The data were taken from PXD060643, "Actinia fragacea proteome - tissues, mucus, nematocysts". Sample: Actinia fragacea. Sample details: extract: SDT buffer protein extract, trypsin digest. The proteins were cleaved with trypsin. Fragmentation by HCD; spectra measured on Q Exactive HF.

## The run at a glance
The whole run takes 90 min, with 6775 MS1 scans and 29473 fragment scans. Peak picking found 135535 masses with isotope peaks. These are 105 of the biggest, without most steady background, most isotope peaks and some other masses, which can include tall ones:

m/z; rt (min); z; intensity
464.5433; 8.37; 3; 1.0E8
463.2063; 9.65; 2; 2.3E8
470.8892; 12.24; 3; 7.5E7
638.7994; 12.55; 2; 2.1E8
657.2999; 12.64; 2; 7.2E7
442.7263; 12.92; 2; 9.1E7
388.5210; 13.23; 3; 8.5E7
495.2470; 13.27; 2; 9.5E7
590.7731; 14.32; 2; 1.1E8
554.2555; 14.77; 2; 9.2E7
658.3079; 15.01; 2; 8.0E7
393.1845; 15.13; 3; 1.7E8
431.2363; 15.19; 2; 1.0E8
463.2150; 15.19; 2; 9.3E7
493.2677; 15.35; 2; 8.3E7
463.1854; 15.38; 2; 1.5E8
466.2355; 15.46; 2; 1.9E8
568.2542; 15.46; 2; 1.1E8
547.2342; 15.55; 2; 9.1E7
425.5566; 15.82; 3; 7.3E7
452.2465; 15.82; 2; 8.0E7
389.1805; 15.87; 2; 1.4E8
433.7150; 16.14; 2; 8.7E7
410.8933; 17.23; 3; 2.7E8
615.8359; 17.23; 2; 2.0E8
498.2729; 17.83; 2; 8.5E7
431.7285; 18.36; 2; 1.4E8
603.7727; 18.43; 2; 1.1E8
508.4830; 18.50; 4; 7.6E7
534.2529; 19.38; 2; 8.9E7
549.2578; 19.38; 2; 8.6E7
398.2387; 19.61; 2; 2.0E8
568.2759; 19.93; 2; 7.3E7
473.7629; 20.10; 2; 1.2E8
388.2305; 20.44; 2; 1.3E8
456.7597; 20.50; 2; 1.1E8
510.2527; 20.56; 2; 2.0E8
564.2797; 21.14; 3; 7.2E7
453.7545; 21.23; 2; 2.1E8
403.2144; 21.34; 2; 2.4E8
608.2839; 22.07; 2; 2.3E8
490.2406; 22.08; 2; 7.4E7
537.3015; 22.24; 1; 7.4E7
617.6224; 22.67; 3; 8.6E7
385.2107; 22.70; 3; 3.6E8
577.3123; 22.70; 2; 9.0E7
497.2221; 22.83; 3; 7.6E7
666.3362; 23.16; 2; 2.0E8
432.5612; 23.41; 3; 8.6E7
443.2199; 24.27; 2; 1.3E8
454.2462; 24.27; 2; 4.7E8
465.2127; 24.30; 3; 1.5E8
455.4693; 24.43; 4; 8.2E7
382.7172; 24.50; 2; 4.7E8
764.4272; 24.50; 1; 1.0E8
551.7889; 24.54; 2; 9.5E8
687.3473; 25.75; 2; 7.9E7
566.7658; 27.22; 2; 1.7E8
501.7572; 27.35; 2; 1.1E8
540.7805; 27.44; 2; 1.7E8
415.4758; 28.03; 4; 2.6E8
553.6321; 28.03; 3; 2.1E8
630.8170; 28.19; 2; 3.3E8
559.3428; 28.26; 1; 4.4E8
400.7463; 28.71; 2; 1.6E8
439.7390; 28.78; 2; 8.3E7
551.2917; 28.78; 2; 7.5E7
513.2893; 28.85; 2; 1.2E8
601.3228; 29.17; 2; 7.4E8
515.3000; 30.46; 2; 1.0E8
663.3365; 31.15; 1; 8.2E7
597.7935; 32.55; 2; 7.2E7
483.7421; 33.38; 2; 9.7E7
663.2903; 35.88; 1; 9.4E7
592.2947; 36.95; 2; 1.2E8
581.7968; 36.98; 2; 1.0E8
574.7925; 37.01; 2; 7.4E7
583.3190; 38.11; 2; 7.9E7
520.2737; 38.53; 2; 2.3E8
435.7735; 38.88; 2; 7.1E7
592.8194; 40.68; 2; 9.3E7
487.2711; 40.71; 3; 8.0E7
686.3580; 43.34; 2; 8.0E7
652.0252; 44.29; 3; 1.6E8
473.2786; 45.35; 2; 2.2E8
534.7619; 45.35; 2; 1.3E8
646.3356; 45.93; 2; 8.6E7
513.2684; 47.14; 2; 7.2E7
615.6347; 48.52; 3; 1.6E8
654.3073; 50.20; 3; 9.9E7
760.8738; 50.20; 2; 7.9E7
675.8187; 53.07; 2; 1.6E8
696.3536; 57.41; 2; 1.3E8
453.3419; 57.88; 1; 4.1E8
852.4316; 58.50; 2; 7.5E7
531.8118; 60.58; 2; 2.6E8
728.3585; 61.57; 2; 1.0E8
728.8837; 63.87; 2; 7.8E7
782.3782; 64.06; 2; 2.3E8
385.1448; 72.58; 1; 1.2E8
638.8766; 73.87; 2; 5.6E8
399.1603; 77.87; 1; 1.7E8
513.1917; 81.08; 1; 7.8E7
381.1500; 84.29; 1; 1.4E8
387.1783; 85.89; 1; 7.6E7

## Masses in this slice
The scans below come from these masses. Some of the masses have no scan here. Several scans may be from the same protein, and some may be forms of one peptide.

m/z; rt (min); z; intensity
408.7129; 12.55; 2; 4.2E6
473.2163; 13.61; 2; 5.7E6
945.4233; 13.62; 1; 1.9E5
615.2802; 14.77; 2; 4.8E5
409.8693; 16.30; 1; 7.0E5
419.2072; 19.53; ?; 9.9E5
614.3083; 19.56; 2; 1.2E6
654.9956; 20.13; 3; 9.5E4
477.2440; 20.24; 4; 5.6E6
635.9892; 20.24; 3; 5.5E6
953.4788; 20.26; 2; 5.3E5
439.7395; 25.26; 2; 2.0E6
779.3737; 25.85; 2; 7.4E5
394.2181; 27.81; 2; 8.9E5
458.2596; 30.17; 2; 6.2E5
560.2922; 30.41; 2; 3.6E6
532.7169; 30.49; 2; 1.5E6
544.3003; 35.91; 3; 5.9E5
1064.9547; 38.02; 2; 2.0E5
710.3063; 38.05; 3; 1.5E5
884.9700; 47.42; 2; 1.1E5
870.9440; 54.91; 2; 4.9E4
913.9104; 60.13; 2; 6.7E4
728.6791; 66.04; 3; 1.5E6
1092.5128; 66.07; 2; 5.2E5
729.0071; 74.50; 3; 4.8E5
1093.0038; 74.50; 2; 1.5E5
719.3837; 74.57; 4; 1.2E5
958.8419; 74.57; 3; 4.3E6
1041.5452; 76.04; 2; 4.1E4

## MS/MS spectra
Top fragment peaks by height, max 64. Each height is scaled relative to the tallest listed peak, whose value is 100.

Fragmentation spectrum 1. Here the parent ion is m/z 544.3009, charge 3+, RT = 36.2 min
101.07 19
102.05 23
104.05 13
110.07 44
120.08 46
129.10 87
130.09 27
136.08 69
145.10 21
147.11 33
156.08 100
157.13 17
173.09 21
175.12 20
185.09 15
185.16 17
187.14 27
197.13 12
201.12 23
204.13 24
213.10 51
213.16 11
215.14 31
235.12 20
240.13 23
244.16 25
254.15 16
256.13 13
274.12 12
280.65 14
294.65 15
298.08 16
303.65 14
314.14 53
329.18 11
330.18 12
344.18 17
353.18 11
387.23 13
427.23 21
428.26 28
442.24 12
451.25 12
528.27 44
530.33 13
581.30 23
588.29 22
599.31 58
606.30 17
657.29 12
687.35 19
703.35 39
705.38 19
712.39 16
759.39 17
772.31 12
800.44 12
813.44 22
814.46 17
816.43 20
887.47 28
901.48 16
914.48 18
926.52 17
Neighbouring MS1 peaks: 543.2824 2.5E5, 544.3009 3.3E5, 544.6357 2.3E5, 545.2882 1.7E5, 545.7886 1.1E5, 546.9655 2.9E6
Fragment ions:
ion	m/z
y1	156.08
y2	213.10
y3	314.14
y4	427.23
y5	528.27
y6	599.31
y7	712.39
y8	813.44
y9	926.52
b5	606.30
b5++	303.65
b6++	353.18
y6-H2O	581.30
b2-H2O	240.13
b5-H2O	588.29
b5-H2O++	294.65
b6-H2O	687.35
b6-H2O++	344.18
b7-H2O	800.44
b8-H2O	901.48
b8-H2O++	451.25
a1	102.05
int. AT-CO	145.10
int. AT	173.09
int. VI-CO	185.16
int. IT-CO	187.14
int. IT-H2O	197.13
int. VI	213.16
int. IT	215.14
int. PH	235.12
immonium H	110.07
Peptide: EKNPHVITIATLTGH 99%

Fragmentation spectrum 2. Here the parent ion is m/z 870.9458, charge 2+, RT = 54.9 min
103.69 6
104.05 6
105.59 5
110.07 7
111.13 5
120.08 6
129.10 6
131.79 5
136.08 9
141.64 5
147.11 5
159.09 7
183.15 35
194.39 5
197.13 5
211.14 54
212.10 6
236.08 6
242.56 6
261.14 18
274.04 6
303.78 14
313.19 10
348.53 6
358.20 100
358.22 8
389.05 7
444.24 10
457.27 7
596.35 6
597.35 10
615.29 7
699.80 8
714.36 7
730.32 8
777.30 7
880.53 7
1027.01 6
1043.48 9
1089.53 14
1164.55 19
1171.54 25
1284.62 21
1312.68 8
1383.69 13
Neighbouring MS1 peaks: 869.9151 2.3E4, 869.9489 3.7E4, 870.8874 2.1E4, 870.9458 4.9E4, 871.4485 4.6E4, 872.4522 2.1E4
Fragment ions:
ion	m/z
y2	261.14
y3	358.20
y4	457.27
b5	615.29
b6	730.32
b9	1043.48
b11	1171.54
b12	1284.62
b13	1383.69
Peptide: VEEEKDIAEGAIVPLE 90%

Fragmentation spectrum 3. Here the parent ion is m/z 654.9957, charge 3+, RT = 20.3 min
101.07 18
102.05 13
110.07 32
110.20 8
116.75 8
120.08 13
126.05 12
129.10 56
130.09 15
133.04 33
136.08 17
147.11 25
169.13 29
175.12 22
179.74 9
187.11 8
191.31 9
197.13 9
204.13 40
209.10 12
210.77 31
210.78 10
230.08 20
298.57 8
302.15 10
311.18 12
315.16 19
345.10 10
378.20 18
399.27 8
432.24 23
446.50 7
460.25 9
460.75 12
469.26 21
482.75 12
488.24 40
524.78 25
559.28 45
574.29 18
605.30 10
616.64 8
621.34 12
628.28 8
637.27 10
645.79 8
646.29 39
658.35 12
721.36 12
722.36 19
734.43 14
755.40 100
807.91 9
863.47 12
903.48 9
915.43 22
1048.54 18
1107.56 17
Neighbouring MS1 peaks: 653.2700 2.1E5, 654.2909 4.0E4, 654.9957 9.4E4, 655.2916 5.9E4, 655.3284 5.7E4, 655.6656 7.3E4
Fragment ions:
ion	m/z
y1	175.12
y4	488.24
y5	559.28
y6	658.35
y7	755.40
y7++	378.20
y8	915.43
b5	621.34
b5++	311.18
b6	734.43
b7	863.47
b7++	432.24
b8++	460.75
b9	1048.54
b9++	524.78
b8-NH3	903.48
immonium Q	101.07
immonium E	102.05
immonium H	110.07
immonium C(cam)	133.04
Peptide: KGQH[+57.0215]LLEGQC[+57.0215]PVAPSER 65%

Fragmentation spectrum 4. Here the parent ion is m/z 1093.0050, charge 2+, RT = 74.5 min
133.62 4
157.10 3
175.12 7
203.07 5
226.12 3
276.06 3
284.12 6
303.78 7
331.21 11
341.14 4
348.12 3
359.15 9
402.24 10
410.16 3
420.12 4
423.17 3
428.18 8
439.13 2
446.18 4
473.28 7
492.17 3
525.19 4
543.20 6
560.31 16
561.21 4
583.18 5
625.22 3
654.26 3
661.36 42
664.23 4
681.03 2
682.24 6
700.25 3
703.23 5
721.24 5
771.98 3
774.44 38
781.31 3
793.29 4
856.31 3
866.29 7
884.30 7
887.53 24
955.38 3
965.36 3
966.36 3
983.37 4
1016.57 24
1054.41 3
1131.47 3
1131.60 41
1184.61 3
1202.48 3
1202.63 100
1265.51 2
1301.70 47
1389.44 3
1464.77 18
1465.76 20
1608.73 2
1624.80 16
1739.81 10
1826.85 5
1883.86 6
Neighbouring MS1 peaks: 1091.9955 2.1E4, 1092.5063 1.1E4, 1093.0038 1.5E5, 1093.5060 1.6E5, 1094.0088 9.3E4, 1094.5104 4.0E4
Fragment ions:
ion	m/z
y1	175.12
y3	331.21
y4	402.24
y5	473.28
y6	560.31
y7	661.36
y8	774.44
y9	887.53
y10	1016.57
y11	1131.60
y12	1202.63
y13	1301.70
y14	1464.77
y15	1624.80
y16	1739.81
y17	1826.85
y18	1883.86
b2	203.07
b4	359.15
b5	446.18
b6	561.21
b7	721.24
b8	884.30
b9	983.37
b10	1054.41
b3-H2O	284.12
b4-H2O	341.14
b5-H2O	428.18
b6-H2O	543.20
b7-H2O	703.23
b8-H2O	866.29
b9-H2O	965.36
a8	856.31
a9	955.38
int. VG	157.10
int. DC[+57.0215]	276.06
int. GSDC[+57.0215]	420.12
int. C[+57.0215]YV	423.17
int. DC[+57.0215]Y	439.13
b9-H2O M+1	966.36
y14 M+1	1465.76
Peptide: N[+0.9840]SVGSDC[+57.0215]YVADEIITSAAGVR 99%

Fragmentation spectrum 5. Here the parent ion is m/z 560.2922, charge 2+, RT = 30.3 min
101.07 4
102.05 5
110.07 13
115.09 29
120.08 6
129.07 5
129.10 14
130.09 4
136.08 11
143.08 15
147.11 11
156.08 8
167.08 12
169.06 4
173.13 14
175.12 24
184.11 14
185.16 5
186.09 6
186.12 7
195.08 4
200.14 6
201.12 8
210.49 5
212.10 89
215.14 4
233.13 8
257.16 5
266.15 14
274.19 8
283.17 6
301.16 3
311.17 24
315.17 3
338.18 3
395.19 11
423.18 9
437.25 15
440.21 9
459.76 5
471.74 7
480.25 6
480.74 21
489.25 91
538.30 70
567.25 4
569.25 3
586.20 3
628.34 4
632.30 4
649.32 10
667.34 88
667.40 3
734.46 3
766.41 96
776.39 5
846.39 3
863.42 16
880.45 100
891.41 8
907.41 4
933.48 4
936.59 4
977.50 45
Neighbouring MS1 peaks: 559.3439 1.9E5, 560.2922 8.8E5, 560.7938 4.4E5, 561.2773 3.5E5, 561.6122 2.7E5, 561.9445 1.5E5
Fragment ions:
ion	m/z
y1	175.12
y2	274.19
y3	437.25
y4	538.30
y5	667.34
y6	766.41
y7	880.45
y8	977.50
y8++	489.25
b2	143.08
b8	846.39
y2-NH3	257.16
y5-H2O	649.32
y7-NH3	863.42
y8-H2O++	480.25
y8-NH3++	480.74
a2	115.09
int. PN-CO	184.11
int. PN	212.10
int. PNV	311.17
int. PNVE	440.21
immonium E	102.05
immonium Y	136.08
Peptide: AAPNVETYVR 99%

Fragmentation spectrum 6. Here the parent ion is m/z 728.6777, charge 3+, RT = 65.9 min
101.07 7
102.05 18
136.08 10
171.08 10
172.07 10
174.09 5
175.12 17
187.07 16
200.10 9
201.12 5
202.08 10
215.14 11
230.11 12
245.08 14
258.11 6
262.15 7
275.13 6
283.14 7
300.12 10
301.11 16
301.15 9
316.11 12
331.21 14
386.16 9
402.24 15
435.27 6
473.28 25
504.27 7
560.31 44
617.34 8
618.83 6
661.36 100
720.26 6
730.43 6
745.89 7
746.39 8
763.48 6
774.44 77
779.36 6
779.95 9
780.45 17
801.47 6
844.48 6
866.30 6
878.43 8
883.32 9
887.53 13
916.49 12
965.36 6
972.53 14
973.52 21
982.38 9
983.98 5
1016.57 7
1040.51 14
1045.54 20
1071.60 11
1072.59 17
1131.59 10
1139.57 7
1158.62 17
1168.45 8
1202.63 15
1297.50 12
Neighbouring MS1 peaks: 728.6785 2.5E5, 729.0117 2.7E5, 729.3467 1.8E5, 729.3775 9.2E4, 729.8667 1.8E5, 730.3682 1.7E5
Against scan 4, this peptide measures about 0.98 Da lighter. Shared peaks include scan 4's y5, y6, y7, y8, y9, y10, y11 and y12. Shifted by that mass: that scan's b2 to 202.08, b7 to 720.26, b8 to 883.32, b9 to 982.38.
Fragment ions:
ion	m/z
y1	175.12
y3	331.21
y4	402.24
y5	473.28
y6	560.31
y7	661.36
y8	774.44
y9	887.53
y10	1016.57
y11	1131.59
y12	1202.63
b2	202.08
b3	301.15
b7	720.26
b8	883.32
b9	982.38
b11	1168.45
b12	1297.50
b3-H2O	283.14
b8-NH3	866.30
b9-NH3	965.36
a2	174.09
int. AD	187.07
int. AAG	200.10
int. IT	215.14
int. SAA	230.11
int. DE	245.08
int. ADE	316.11
immonium E	102.05
immonium Y	136.08
Peptide: NSVGSDC[+57.0215]YVADEIITSAAGVR 99%

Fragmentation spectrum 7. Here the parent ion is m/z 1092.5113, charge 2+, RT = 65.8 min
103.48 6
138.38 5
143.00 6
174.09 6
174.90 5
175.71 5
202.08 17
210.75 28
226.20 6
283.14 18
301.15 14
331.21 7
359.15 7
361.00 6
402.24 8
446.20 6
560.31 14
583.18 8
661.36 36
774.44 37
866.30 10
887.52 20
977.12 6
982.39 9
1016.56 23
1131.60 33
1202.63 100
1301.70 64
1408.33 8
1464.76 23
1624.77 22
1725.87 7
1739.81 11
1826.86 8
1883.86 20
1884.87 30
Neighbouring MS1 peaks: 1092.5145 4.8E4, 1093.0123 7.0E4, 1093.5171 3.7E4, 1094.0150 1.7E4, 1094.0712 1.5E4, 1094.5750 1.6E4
The same neutral mass as scan 6, in a different charge state and at about the same time. The peaks in common include that scan's y4, y6, y7, y8, y9, y10, y11 and y12.
Fragment ions:
ion	m/z
y3	331.21
y4	402.24
y6	560.31
y7	661.36
y8	774.44
y9	887.52
y10	1016.56
y11	1131.60
y12	1202.63
y13	1301.70
y14	1464.76
y15	1624.77
y16	1739.81
y17	1826.86
y18	1883.86
b2	202.08
b3	301.15
b9	982.39
b3-H2O	283.14
b8-NH3	866.30
a2	174.09
int. VGSD	359.15
y18 M+1	1884.87
Peptide: NSVGSDC[+57.0215]YVADEIITSAAGVR 99%

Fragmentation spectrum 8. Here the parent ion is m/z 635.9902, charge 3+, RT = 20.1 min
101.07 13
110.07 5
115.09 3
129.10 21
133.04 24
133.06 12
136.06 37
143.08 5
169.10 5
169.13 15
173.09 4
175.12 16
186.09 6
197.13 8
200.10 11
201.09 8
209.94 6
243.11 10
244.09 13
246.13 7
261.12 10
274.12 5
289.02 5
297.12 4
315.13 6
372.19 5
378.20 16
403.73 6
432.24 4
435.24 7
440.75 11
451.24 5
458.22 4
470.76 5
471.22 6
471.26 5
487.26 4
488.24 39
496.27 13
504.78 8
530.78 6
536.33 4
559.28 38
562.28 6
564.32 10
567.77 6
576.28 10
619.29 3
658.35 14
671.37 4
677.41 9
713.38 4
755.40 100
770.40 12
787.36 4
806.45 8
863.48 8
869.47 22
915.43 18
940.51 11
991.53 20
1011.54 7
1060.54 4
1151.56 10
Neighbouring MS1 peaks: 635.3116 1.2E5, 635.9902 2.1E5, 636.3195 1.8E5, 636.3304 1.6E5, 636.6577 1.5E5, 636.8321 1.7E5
Fragment ions:
ion	m/z
y1	175.12
y4	488.24
y5	559.28
y6	658.35
y7	755.40
y7++	378.20
y8	915.43
y8++	458.22
b4	451.24
b5	564.32
b6	677.41
b7	806.45
b7++	403.73
b8	863.48
b8++	432.24
b9	991.53
b9++	496.27
b10	1151.56
b10++	576.28
y4-NH3	471.22
b2-NH3	169.10
b9-H2O++	487.26
b10-NH3++	567.77
a5	536.33
int. PV-CO	169.13
int. GQ	186.09
int. PV	197.13
int. EGQ-H2O	297.12
int. EGQ	315.13
immonium Q	101.07
immonium H	110.07
immonium C(cam)	133.04
Peptide: KGQHLLEGQC[+57.0215]PVAPSER 99%

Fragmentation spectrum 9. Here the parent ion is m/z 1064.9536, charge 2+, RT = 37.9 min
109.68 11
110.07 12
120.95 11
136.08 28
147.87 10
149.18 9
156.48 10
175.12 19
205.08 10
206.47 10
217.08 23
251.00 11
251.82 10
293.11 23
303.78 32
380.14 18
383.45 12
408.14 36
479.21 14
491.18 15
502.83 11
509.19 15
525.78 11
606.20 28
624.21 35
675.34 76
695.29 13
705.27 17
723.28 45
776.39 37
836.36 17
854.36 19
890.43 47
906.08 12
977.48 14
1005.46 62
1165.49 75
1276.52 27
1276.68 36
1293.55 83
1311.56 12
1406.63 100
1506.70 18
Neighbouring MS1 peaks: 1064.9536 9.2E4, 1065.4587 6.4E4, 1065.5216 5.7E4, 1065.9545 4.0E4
Fragment ions:
ion	m/z
y1	175.12
y7	675.34
y8	776.39
y9	890.43
y10	1005.46
y11	1165.49
y12	1293.55
y13	1406.63
b2	217.08
b3	380.14
b4	509.19
b5	624.21
b6	723.28
b7	836.36
y12-NH3	1276.52
b4-H2O	491.18
b5-H2O	606.20
b6-H2O	705.27
a6	695.29
int. EY	293.11
int. YED	408.14
immonium Y	136.08
Peptide: SEYEDVLQC[+57.0215]N[+0.9840]NTPSSGTAR 95%

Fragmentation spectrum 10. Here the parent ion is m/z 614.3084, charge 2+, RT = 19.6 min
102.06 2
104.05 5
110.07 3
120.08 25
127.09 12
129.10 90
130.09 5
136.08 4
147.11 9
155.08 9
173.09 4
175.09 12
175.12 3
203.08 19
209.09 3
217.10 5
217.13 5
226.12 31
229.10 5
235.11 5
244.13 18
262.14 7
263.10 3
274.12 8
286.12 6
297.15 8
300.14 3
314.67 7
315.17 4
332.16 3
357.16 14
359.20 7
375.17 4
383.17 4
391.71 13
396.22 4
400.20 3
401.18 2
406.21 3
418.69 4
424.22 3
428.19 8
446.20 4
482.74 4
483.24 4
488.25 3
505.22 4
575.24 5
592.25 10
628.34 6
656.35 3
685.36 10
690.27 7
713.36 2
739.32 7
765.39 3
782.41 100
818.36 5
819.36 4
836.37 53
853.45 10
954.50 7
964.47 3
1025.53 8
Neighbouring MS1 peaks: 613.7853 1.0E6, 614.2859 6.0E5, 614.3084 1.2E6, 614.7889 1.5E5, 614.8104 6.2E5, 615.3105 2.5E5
Fragment ions:
ion	m/z
y1	175.12
y3	359.20
y6	628.34
y6++	314.67
y7	685.36
y8	782.41
y8++	391.71
y9	853.45
y10	954.50
y11	1025.53
b2	203.08
b3	274.12
b4	375.17
b5	446.20
y8-NH3	765.39
b4-H2O	357.16
b5-H2O	428.19
a2	175.09
int. APG	226.12
int. ATA	244.13
int. PGPAT	424.22
immonium M	104.05
Peptide: AMATAPGPATPSR 99%
Further peaks fit a co-eluting peptide: FDKPFSNEDK (2+, m/z 613.79): y1 147.11, y2 262.14, b2 263.10, y4 505.22, y5 592.25, y6 739.32, y7 836.37, y8 964.47

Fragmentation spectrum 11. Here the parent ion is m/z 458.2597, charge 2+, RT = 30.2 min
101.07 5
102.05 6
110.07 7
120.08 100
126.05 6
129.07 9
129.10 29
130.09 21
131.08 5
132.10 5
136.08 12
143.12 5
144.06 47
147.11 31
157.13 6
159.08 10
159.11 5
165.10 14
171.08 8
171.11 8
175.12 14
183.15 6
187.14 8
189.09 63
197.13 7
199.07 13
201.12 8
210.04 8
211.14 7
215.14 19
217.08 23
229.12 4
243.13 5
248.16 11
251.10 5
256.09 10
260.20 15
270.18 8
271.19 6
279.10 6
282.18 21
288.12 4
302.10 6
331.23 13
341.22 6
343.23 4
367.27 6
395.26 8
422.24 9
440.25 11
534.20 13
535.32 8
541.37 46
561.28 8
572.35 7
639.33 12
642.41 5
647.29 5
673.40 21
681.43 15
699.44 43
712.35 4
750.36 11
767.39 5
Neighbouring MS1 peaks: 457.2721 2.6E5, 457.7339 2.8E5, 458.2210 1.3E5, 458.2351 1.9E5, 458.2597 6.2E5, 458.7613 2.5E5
Fragment ions:
ion	m/z
y1	147.11
y2	260.20
y3	331.23
y5	541.37
y5++	271.19
y6	642.41
y7	699.44
b2	217.08
y1-H2O	129.10
y1-NH3	130.09
y7-H2O	681.43
y7-H2O++	341.22
b2-H2O	199.07
b3-H2O	256.09
a2	189.09
int. PLA	282.18
int. PLAI	395.26
Peptide: DTGTPLAIK 99%

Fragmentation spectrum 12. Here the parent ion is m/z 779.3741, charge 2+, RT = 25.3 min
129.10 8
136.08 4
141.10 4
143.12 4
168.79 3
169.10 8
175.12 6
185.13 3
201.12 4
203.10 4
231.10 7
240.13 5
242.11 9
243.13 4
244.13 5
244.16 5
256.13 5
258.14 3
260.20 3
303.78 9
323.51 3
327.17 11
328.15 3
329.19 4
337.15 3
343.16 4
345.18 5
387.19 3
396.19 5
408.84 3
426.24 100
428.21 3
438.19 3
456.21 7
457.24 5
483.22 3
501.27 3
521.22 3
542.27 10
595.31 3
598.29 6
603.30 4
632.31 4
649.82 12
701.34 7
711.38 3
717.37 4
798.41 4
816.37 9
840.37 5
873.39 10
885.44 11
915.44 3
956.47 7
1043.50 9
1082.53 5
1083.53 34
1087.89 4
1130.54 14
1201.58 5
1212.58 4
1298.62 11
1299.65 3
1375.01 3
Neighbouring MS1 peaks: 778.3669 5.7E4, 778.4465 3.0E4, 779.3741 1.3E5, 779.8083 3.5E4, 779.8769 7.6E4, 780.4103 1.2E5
Fragment ions:
ion	m/z
y1	175.12
y3	329.19
y4	426.24
y6	598.29
y7	711.38
y8	798.41
y9	885.44
y10	956.47
y11	1043.50
y12	1130.54
y13	1201.58
y14	1298.62
y14++	649.82
b5	428.21
b3-H2O	242.11
int. PA-CO	141.10
int. PA	169.10
int. SL	201.12
int. TT	203.10
int. SLG-H2O	240.13
int. PAS	256.13
int. SLG	258.14
int. PASS	343.16
int. SSLG	345.18
Peptide: GTTPASSASSLGDPPGR 99%

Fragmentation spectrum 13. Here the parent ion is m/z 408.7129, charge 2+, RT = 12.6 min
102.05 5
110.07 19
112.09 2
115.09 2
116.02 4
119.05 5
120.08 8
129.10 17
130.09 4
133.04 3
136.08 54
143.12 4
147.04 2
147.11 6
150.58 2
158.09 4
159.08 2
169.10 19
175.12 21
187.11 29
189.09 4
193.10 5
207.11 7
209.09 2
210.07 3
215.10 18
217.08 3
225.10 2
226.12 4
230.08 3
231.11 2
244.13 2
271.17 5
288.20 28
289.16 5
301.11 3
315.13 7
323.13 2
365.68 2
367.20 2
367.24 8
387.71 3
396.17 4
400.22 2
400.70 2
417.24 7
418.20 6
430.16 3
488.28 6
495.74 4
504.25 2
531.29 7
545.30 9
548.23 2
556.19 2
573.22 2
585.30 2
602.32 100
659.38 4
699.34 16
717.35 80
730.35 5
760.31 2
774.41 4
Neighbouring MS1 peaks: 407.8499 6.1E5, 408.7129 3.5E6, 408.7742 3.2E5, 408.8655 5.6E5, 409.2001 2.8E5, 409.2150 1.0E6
Fragment ions:
ion	m/z
y1	175.12
y2	288.20
y3	417.24
y4	531.29
y5	602.32
b2	215.10
y1-NH3	158.09
y2-NH3	271.17
y3-NH3	400.22
y5-NH3	585.30
a2	187.11
int. ANE	315.13
immonium E	102.05
immonium R-NH3	112.09
Peptide: DVANELR 85%

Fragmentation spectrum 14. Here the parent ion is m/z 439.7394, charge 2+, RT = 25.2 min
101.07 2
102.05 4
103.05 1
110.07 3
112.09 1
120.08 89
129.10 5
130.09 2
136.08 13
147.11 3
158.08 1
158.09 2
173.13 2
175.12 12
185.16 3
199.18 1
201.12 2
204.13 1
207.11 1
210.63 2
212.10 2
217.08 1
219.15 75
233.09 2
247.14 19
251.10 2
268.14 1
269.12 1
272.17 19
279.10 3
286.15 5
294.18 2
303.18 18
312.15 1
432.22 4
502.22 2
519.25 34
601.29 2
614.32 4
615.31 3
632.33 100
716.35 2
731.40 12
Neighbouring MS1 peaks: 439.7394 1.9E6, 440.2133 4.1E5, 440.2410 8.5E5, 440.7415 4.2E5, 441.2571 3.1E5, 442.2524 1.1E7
Fragment ions:
ion	m/z
y1	175.12
y2	303.18
y3	432.22
y4	519.25
y5	632.33
y6	731.40
b2	247.14
y1-NH3	158.09
y2-NH3	286.15
y4-NH3	502.22
y5-H2O	614.32
y5-NH3	615.31
a2	219.15
int. LS-CO	173.13
int. LS	201.12
int. SE	217.08
immonium Q	101.07
immonium E	102.05
immonium R-NH3	112.09
immonium F	120.08
Peptide: FVLSEQR 99%

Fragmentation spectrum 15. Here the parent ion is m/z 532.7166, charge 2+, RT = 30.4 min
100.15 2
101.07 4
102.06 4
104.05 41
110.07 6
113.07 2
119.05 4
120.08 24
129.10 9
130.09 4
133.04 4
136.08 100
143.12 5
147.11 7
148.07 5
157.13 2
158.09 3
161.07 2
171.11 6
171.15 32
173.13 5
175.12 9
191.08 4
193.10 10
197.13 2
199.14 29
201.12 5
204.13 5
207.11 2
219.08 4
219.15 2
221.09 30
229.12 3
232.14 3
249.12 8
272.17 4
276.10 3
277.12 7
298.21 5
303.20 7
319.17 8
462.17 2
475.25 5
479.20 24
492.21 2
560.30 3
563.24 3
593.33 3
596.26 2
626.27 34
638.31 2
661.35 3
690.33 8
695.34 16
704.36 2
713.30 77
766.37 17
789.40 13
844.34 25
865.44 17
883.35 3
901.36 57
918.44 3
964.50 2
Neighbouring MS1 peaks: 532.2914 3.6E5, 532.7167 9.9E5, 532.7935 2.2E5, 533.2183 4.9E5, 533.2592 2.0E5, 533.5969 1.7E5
Fragment ions:
ion	m/z
y1	175.12
y2	232.14
y3	319.17
y4	479.20
y5	626.27
y6	713.30
y7	844.34
y8	901.36
b2	221.09
y1-NH3	158.09
y4-NH3	462.17
y8-H2O	883.35
a2	193.10
int. MS-CO	191.08
int. MS	219.08
int. GMS	276.10
immonium M	104.05
immonium F	120.08
immonium C(cam)	133.04
immonium Y	136.08
Peptide: YGMSFC[+57.0215]SGR 99%

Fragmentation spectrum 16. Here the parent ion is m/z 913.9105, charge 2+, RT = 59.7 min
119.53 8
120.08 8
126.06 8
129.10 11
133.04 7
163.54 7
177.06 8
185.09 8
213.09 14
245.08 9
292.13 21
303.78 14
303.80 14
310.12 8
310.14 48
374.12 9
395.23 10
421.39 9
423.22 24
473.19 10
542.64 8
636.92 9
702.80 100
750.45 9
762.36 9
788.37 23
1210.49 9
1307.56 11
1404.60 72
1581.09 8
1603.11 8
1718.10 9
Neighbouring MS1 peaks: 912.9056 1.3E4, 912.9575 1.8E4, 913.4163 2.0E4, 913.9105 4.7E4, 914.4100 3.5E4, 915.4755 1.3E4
Fragment ions: no ion series assigned
Peptide: no confident match

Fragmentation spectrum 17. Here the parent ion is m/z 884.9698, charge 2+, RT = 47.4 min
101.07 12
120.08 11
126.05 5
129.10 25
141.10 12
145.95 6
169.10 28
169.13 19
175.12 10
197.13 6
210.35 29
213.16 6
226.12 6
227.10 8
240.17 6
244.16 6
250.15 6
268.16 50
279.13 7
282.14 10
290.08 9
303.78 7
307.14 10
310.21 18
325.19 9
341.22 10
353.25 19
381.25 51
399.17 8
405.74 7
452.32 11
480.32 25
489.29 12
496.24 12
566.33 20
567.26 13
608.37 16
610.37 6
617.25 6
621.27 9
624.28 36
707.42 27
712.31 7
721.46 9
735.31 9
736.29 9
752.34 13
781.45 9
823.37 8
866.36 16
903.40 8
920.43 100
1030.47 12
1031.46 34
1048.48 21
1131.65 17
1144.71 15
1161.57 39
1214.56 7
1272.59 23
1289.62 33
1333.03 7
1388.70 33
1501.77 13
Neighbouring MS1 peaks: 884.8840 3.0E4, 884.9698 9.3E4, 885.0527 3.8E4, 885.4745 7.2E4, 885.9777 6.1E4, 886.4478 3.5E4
Fragment ions: no ion series assigned
Peptide: no confident match

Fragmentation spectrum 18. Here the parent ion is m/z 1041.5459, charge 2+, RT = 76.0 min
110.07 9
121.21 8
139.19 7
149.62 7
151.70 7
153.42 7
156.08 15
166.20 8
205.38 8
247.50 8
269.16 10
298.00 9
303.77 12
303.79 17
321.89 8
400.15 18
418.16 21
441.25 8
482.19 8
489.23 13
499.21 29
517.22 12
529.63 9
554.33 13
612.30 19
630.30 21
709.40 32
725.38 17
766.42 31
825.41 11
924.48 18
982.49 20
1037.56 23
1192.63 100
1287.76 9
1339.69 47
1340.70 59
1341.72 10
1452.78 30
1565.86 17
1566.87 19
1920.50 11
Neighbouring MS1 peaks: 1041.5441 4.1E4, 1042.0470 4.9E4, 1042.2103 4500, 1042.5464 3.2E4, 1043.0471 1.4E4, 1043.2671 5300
Fragment ions:
ion	m/z
y1	156.08
y2	269.16
y6	709.40
y7	766.42
y9	982.49
y11	1192.63
y12	1339.69
y13	1452.78
y14	1565.86
b5	418.16
b6	517.22
b7	630.30
b5-H2O	400.15
b6-H2O	499.21
b7-H2O	612.30
b8-H2O	725.38
a6	489.23
int. PPFV	441.25
int. PPFVI	554.33
immonium H	110.07
y12 M+1	1340.70
y14 M+1	1566.87
Peptide: SAGSDVLLFPLSEGPPFVIH 99%

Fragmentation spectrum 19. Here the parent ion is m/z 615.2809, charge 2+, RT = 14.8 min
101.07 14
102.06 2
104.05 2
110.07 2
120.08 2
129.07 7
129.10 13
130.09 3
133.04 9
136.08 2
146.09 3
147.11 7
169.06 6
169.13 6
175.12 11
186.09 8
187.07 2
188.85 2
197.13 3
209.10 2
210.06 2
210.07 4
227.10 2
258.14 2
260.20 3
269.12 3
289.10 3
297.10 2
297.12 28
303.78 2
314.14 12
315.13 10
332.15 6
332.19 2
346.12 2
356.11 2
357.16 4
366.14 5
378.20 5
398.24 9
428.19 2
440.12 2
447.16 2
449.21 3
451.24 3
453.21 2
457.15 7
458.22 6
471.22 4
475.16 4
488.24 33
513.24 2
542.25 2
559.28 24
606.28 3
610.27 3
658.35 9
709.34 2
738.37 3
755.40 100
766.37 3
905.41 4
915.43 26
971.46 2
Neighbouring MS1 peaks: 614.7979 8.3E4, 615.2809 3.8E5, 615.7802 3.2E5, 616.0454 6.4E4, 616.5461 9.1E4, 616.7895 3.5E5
Against scan 8, this peptide measures about 676.40 Da lighter. Recurring here: scan 8's y1, y4, y5, y6, y7, y7++, y8 and y8++. Moved by the same mass: scan 8's b8 to 187.07 (b2 here), b9 to 315.13 (b3 here), b10 to 475.16 (b4 here).
Fragment ions:
ion	m/z
y1	175.12
y4	488.24
y5	559.28
y6	658.35
y7	755.40
y7++	378.20
y8	915.43
y8++	458.22
b2	187.07
b3	315.13
b4	475.16
y4-NH3	471.22
y5-NH3	542.25
y7-NH3	738.37
y8-H2O++	449.21
y9-H2O++	513.24
b2-H2O	169.06
b3-H2O	297.12
b4-H2O	457.15
a1	102.06
a4	447.16
int. PV-CO	169.13
int. GQ	186.09
int. PV	197.13
int. QC[+57.0215]	289.10
int. GQC[+57.0215]	346.12
int. C[+57.0215]PV	357.16
int. C[+57.0215]PVA	428.19
immonium Q	101.07
immonium C(cam)	133.04
Peptide: EGQC[+57.0215]PVAPSER 99%

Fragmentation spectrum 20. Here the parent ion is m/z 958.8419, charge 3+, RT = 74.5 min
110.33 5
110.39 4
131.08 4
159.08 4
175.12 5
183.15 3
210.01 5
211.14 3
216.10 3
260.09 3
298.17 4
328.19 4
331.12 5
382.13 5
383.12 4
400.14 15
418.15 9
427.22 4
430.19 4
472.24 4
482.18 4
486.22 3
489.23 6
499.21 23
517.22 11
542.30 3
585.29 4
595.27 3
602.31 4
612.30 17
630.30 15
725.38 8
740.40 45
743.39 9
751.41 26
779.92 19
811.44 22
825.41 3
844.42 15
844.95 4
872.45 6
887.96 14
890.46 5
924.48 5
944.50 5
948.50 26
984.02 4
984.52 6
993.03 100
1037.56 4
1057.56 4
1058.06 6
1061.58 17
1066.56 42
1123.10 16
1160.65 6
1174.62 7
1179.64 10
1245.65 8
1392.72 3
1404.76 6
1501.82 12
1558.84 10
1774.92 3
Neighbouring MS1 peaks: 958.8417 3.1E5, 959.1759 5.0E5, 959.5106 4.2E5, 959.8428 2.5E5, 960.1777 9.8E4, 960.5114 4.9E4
Relative to scan 18, this peptide measures about 792.43 Da heavier. Recurring here: that scan's b5, b6 and b7. Moved by the same mass: scan 18's y1 to 948.50 (y9 here), y2 to 1061.58 (y10 here), y6 to 1501.82 (y14 here), y7 to 1558.84 (y15 here), y9 to 1774.92 (y17 here).
Fragment ions:
ion	m/z
y1	175.12
y5	542.30
y7	740.40
y8	811.44
y9	948.50
y10	1061.58
y11	1160.65
y13	1404.76
y14	1501.82
y14++	751.41
y15	1558.84
y15++	779.92
y17	1774.92
y17++	887.96
y18++	944.50
y19++	993.03
y20++	1066.56
y21++	1123.10
y22++	1179.64
b2	159.08
b3	216.10
b5	418.15
b6	517.22
b7	630.30
b8	743.39
b9	890.46
y19-H2O++	984.02
y19-NH3++	984.52
y20-H2O++	1057.56
y20-NH3++	1058.06
b5-H2O	400.14
b6-H2O	499.21
b7-H2O	612.30
b8-H2O	725.38
b9-H2O	872.45
a2	131.08
a6	489.23
a7	602.31
int. PL-CO	183.15
int. PL	211.14
int. GSD	260.09
int. PLS	298.17
int. DVL	328.19
int. AGSD	331.12
int. PLSE	427.22
Peptide: SAGSDVLLFPLSEGPPFVIHAPTGPVNR 98%

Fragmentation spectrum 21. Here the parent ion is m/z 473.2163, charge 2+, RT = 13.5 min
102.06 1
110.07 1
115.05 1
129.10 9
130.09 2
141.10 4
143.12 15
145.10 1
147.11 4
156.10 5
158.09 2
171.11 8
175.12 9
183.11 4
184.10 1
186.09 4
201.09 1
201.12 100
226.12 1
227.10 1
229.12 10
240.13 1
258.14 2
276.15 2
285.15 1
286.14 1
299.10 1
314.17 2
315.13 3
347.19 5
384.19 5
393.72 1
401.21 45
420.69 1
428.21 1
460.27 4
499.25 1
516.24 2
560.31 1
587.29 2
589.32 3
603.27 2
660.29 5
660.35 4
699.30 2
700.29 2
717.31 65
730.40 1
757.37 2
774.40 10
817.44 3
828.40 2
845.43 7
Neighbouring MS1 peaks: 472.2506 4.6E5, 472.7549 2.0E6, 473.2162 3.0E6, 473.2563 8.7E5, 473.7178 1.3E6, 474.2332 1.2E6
Fragment ions:
ion	m/z
y1	175.12
y3	401.21
y4	516.24
y5	603.27
y6	660.29
y7	717.31
b2	229.12
b3	286.14
y1-NH3	158.09
y3-NH3	384.19
y7-H2O	699.30
y7-NH3	700.29
a2	201.12
a3	258.14
int. GG	115.05
int. IG-CO	143.12
int. IG	171.11
int. PE	227.10
immonium E	102.06
Peptide: DIGGSDPER 99%

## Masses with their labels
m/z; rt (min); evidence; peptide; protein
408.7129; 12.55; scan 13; DVANELR; -
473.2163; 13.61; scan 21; DIGGSDPER; Aminopeptidase W07G4.4 (A0A6P8IMG4)
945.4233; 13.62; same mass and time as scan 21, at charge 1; DIGGSDPER; Aminopeptidase W07G4.4 (A0A6P8IMG4)
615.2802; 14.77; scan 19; EGQC[+57.0215]PVAPSER; Trefoil factor 2-like (A0A6P8IY78)
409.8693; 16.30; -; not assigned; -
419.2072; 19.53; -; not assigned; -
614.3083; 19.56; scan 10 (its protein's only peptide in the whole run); AMATAPGPATPSR; RING-type E3 ubiquitin transferase (A0A6P8GWN3) (rests on one peptide)
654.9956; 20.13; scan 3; KGQH[+57.0215]LLEGQC[+57.0215]PVAPSER (uncertain); Trefoil factor 2-like (A0A6P8IY78), if the peptide is right
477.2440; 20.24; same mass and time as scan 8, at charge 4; KGQHLLEGQC[+57.0215]PVAPSER; Trefoil factor 2-like (A0A6P8IY78)
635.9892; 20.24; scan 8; KGQHLLEGQC[+57.0215]PVAPSER; Trefoil factor 2-like (A0A6P8IY78)
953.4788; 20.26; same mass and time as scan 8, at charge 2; KGQHLLEGQC[+57.0215]PVAPSER; Trefoil factor 2-like (A0A6P8IY78)
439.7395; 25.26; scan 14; FVLSEQR; Fructose-1,6-bisphosphatase isozyme 2 (A0A6P8I5E0)
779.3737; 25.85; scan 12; GTTPASSASSLGDPPGR; Dystrophin-like (A0A6P8HTY3)
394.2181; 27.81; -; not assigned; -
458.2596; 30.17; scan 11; DTGTPLAIK; Uncharacterized protein LOC116298900 (A0A6P8I7V3)
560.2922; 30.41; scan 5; AAPNVETYVR; Aminopeptidase W07G4.4 (A0A6P8IMG4)
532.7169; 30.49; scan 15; YGMSFC[+57.0215]SGR; Trefoil factor 2-like (A0A6P8IY78)
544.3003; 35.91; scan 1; EKNPHVITIATLTGH; Aminopeptidase W07G4.4 (A0A6P8IMG4)
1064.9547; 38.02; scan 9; SEYEDVLQC[+57.0215]N[+0.9840]NTPSSGTAR; Aminopeptidase W07G4.4 (A0A6P8IMG4)
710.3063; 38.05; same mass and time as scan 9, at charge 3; SEYEDVLQC[+57.0215]N[+0.9840]NTPSSGTAR; Aminopeptidase W07G4.4 (A0A6P8IMG4)
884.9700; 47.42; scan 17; not assigned; -
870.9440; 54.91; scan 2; VEEEKDIAEGAIVPLE; Uncharacterized protein LOC116304415 (A0A6P8IV47)
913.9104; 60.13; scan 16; not assigned; -
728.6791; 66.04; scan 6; NSVGSDC[+57.0215]YVADEIITSAAGVR; Aminopeptidase W07G4.4 (A0A6P8IMG4)
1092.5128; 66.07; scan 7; NSVGSDC[+57.0215]YVADEIITSAAGVR; Aminopeptidase W07G4.4 (A0A6P8IMG4)
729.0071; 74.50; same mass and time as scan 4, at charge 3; N[+0.9840]SVGSDC[+57.0215]YVADEIITSAAGVR; Aminopeptidase W07G4.4 (A0A6P8IMG4)
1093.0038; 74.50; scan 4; N[+0.9840]SVGSDC[+57.0215]YVADEIITSAAGVR; Aminopeptidase W07G4.4 (A0A6P8IMG4)
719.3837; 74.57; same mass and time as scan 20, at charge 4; SAGSDVLLFPLSEGPPFVIHAPTGPVNR; Aminopeptidase W07G4.4 (A0A6P8IMG4)
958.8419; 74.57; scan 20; SAGSDVLLFPLSEGPPFVIHAPTGPVNR; Aminopeptidase W07G4.4 (A0A6P8IMG4)
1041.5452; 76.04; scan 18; SAGSDVLLFPLSEGPPFVIH; Aminopeptidase W07G4.4 (A0A6P8IMG4)

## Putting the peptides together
- Scans 1, 4, 5, 6, 7, 9, 18, 20 and 21: 7 peptides of Aminopeptidase W07G4.4 (LOC116302420, A0A6P8IMG4, Actinia tenebrosa). These scans cover residues 55-82, 180-188, 190-199, 318-338, 366-380 and 435-453 of its 514 residues.
- Scans 8, 15 and 19: 3 peptides of Trefoil factor 2-like (LOC116305200, A0A6P8IY78, Actinia tenebrosa). These scans cover residues 74-90 and 153-161 of its 171 residues. Scan 3 may belong here too.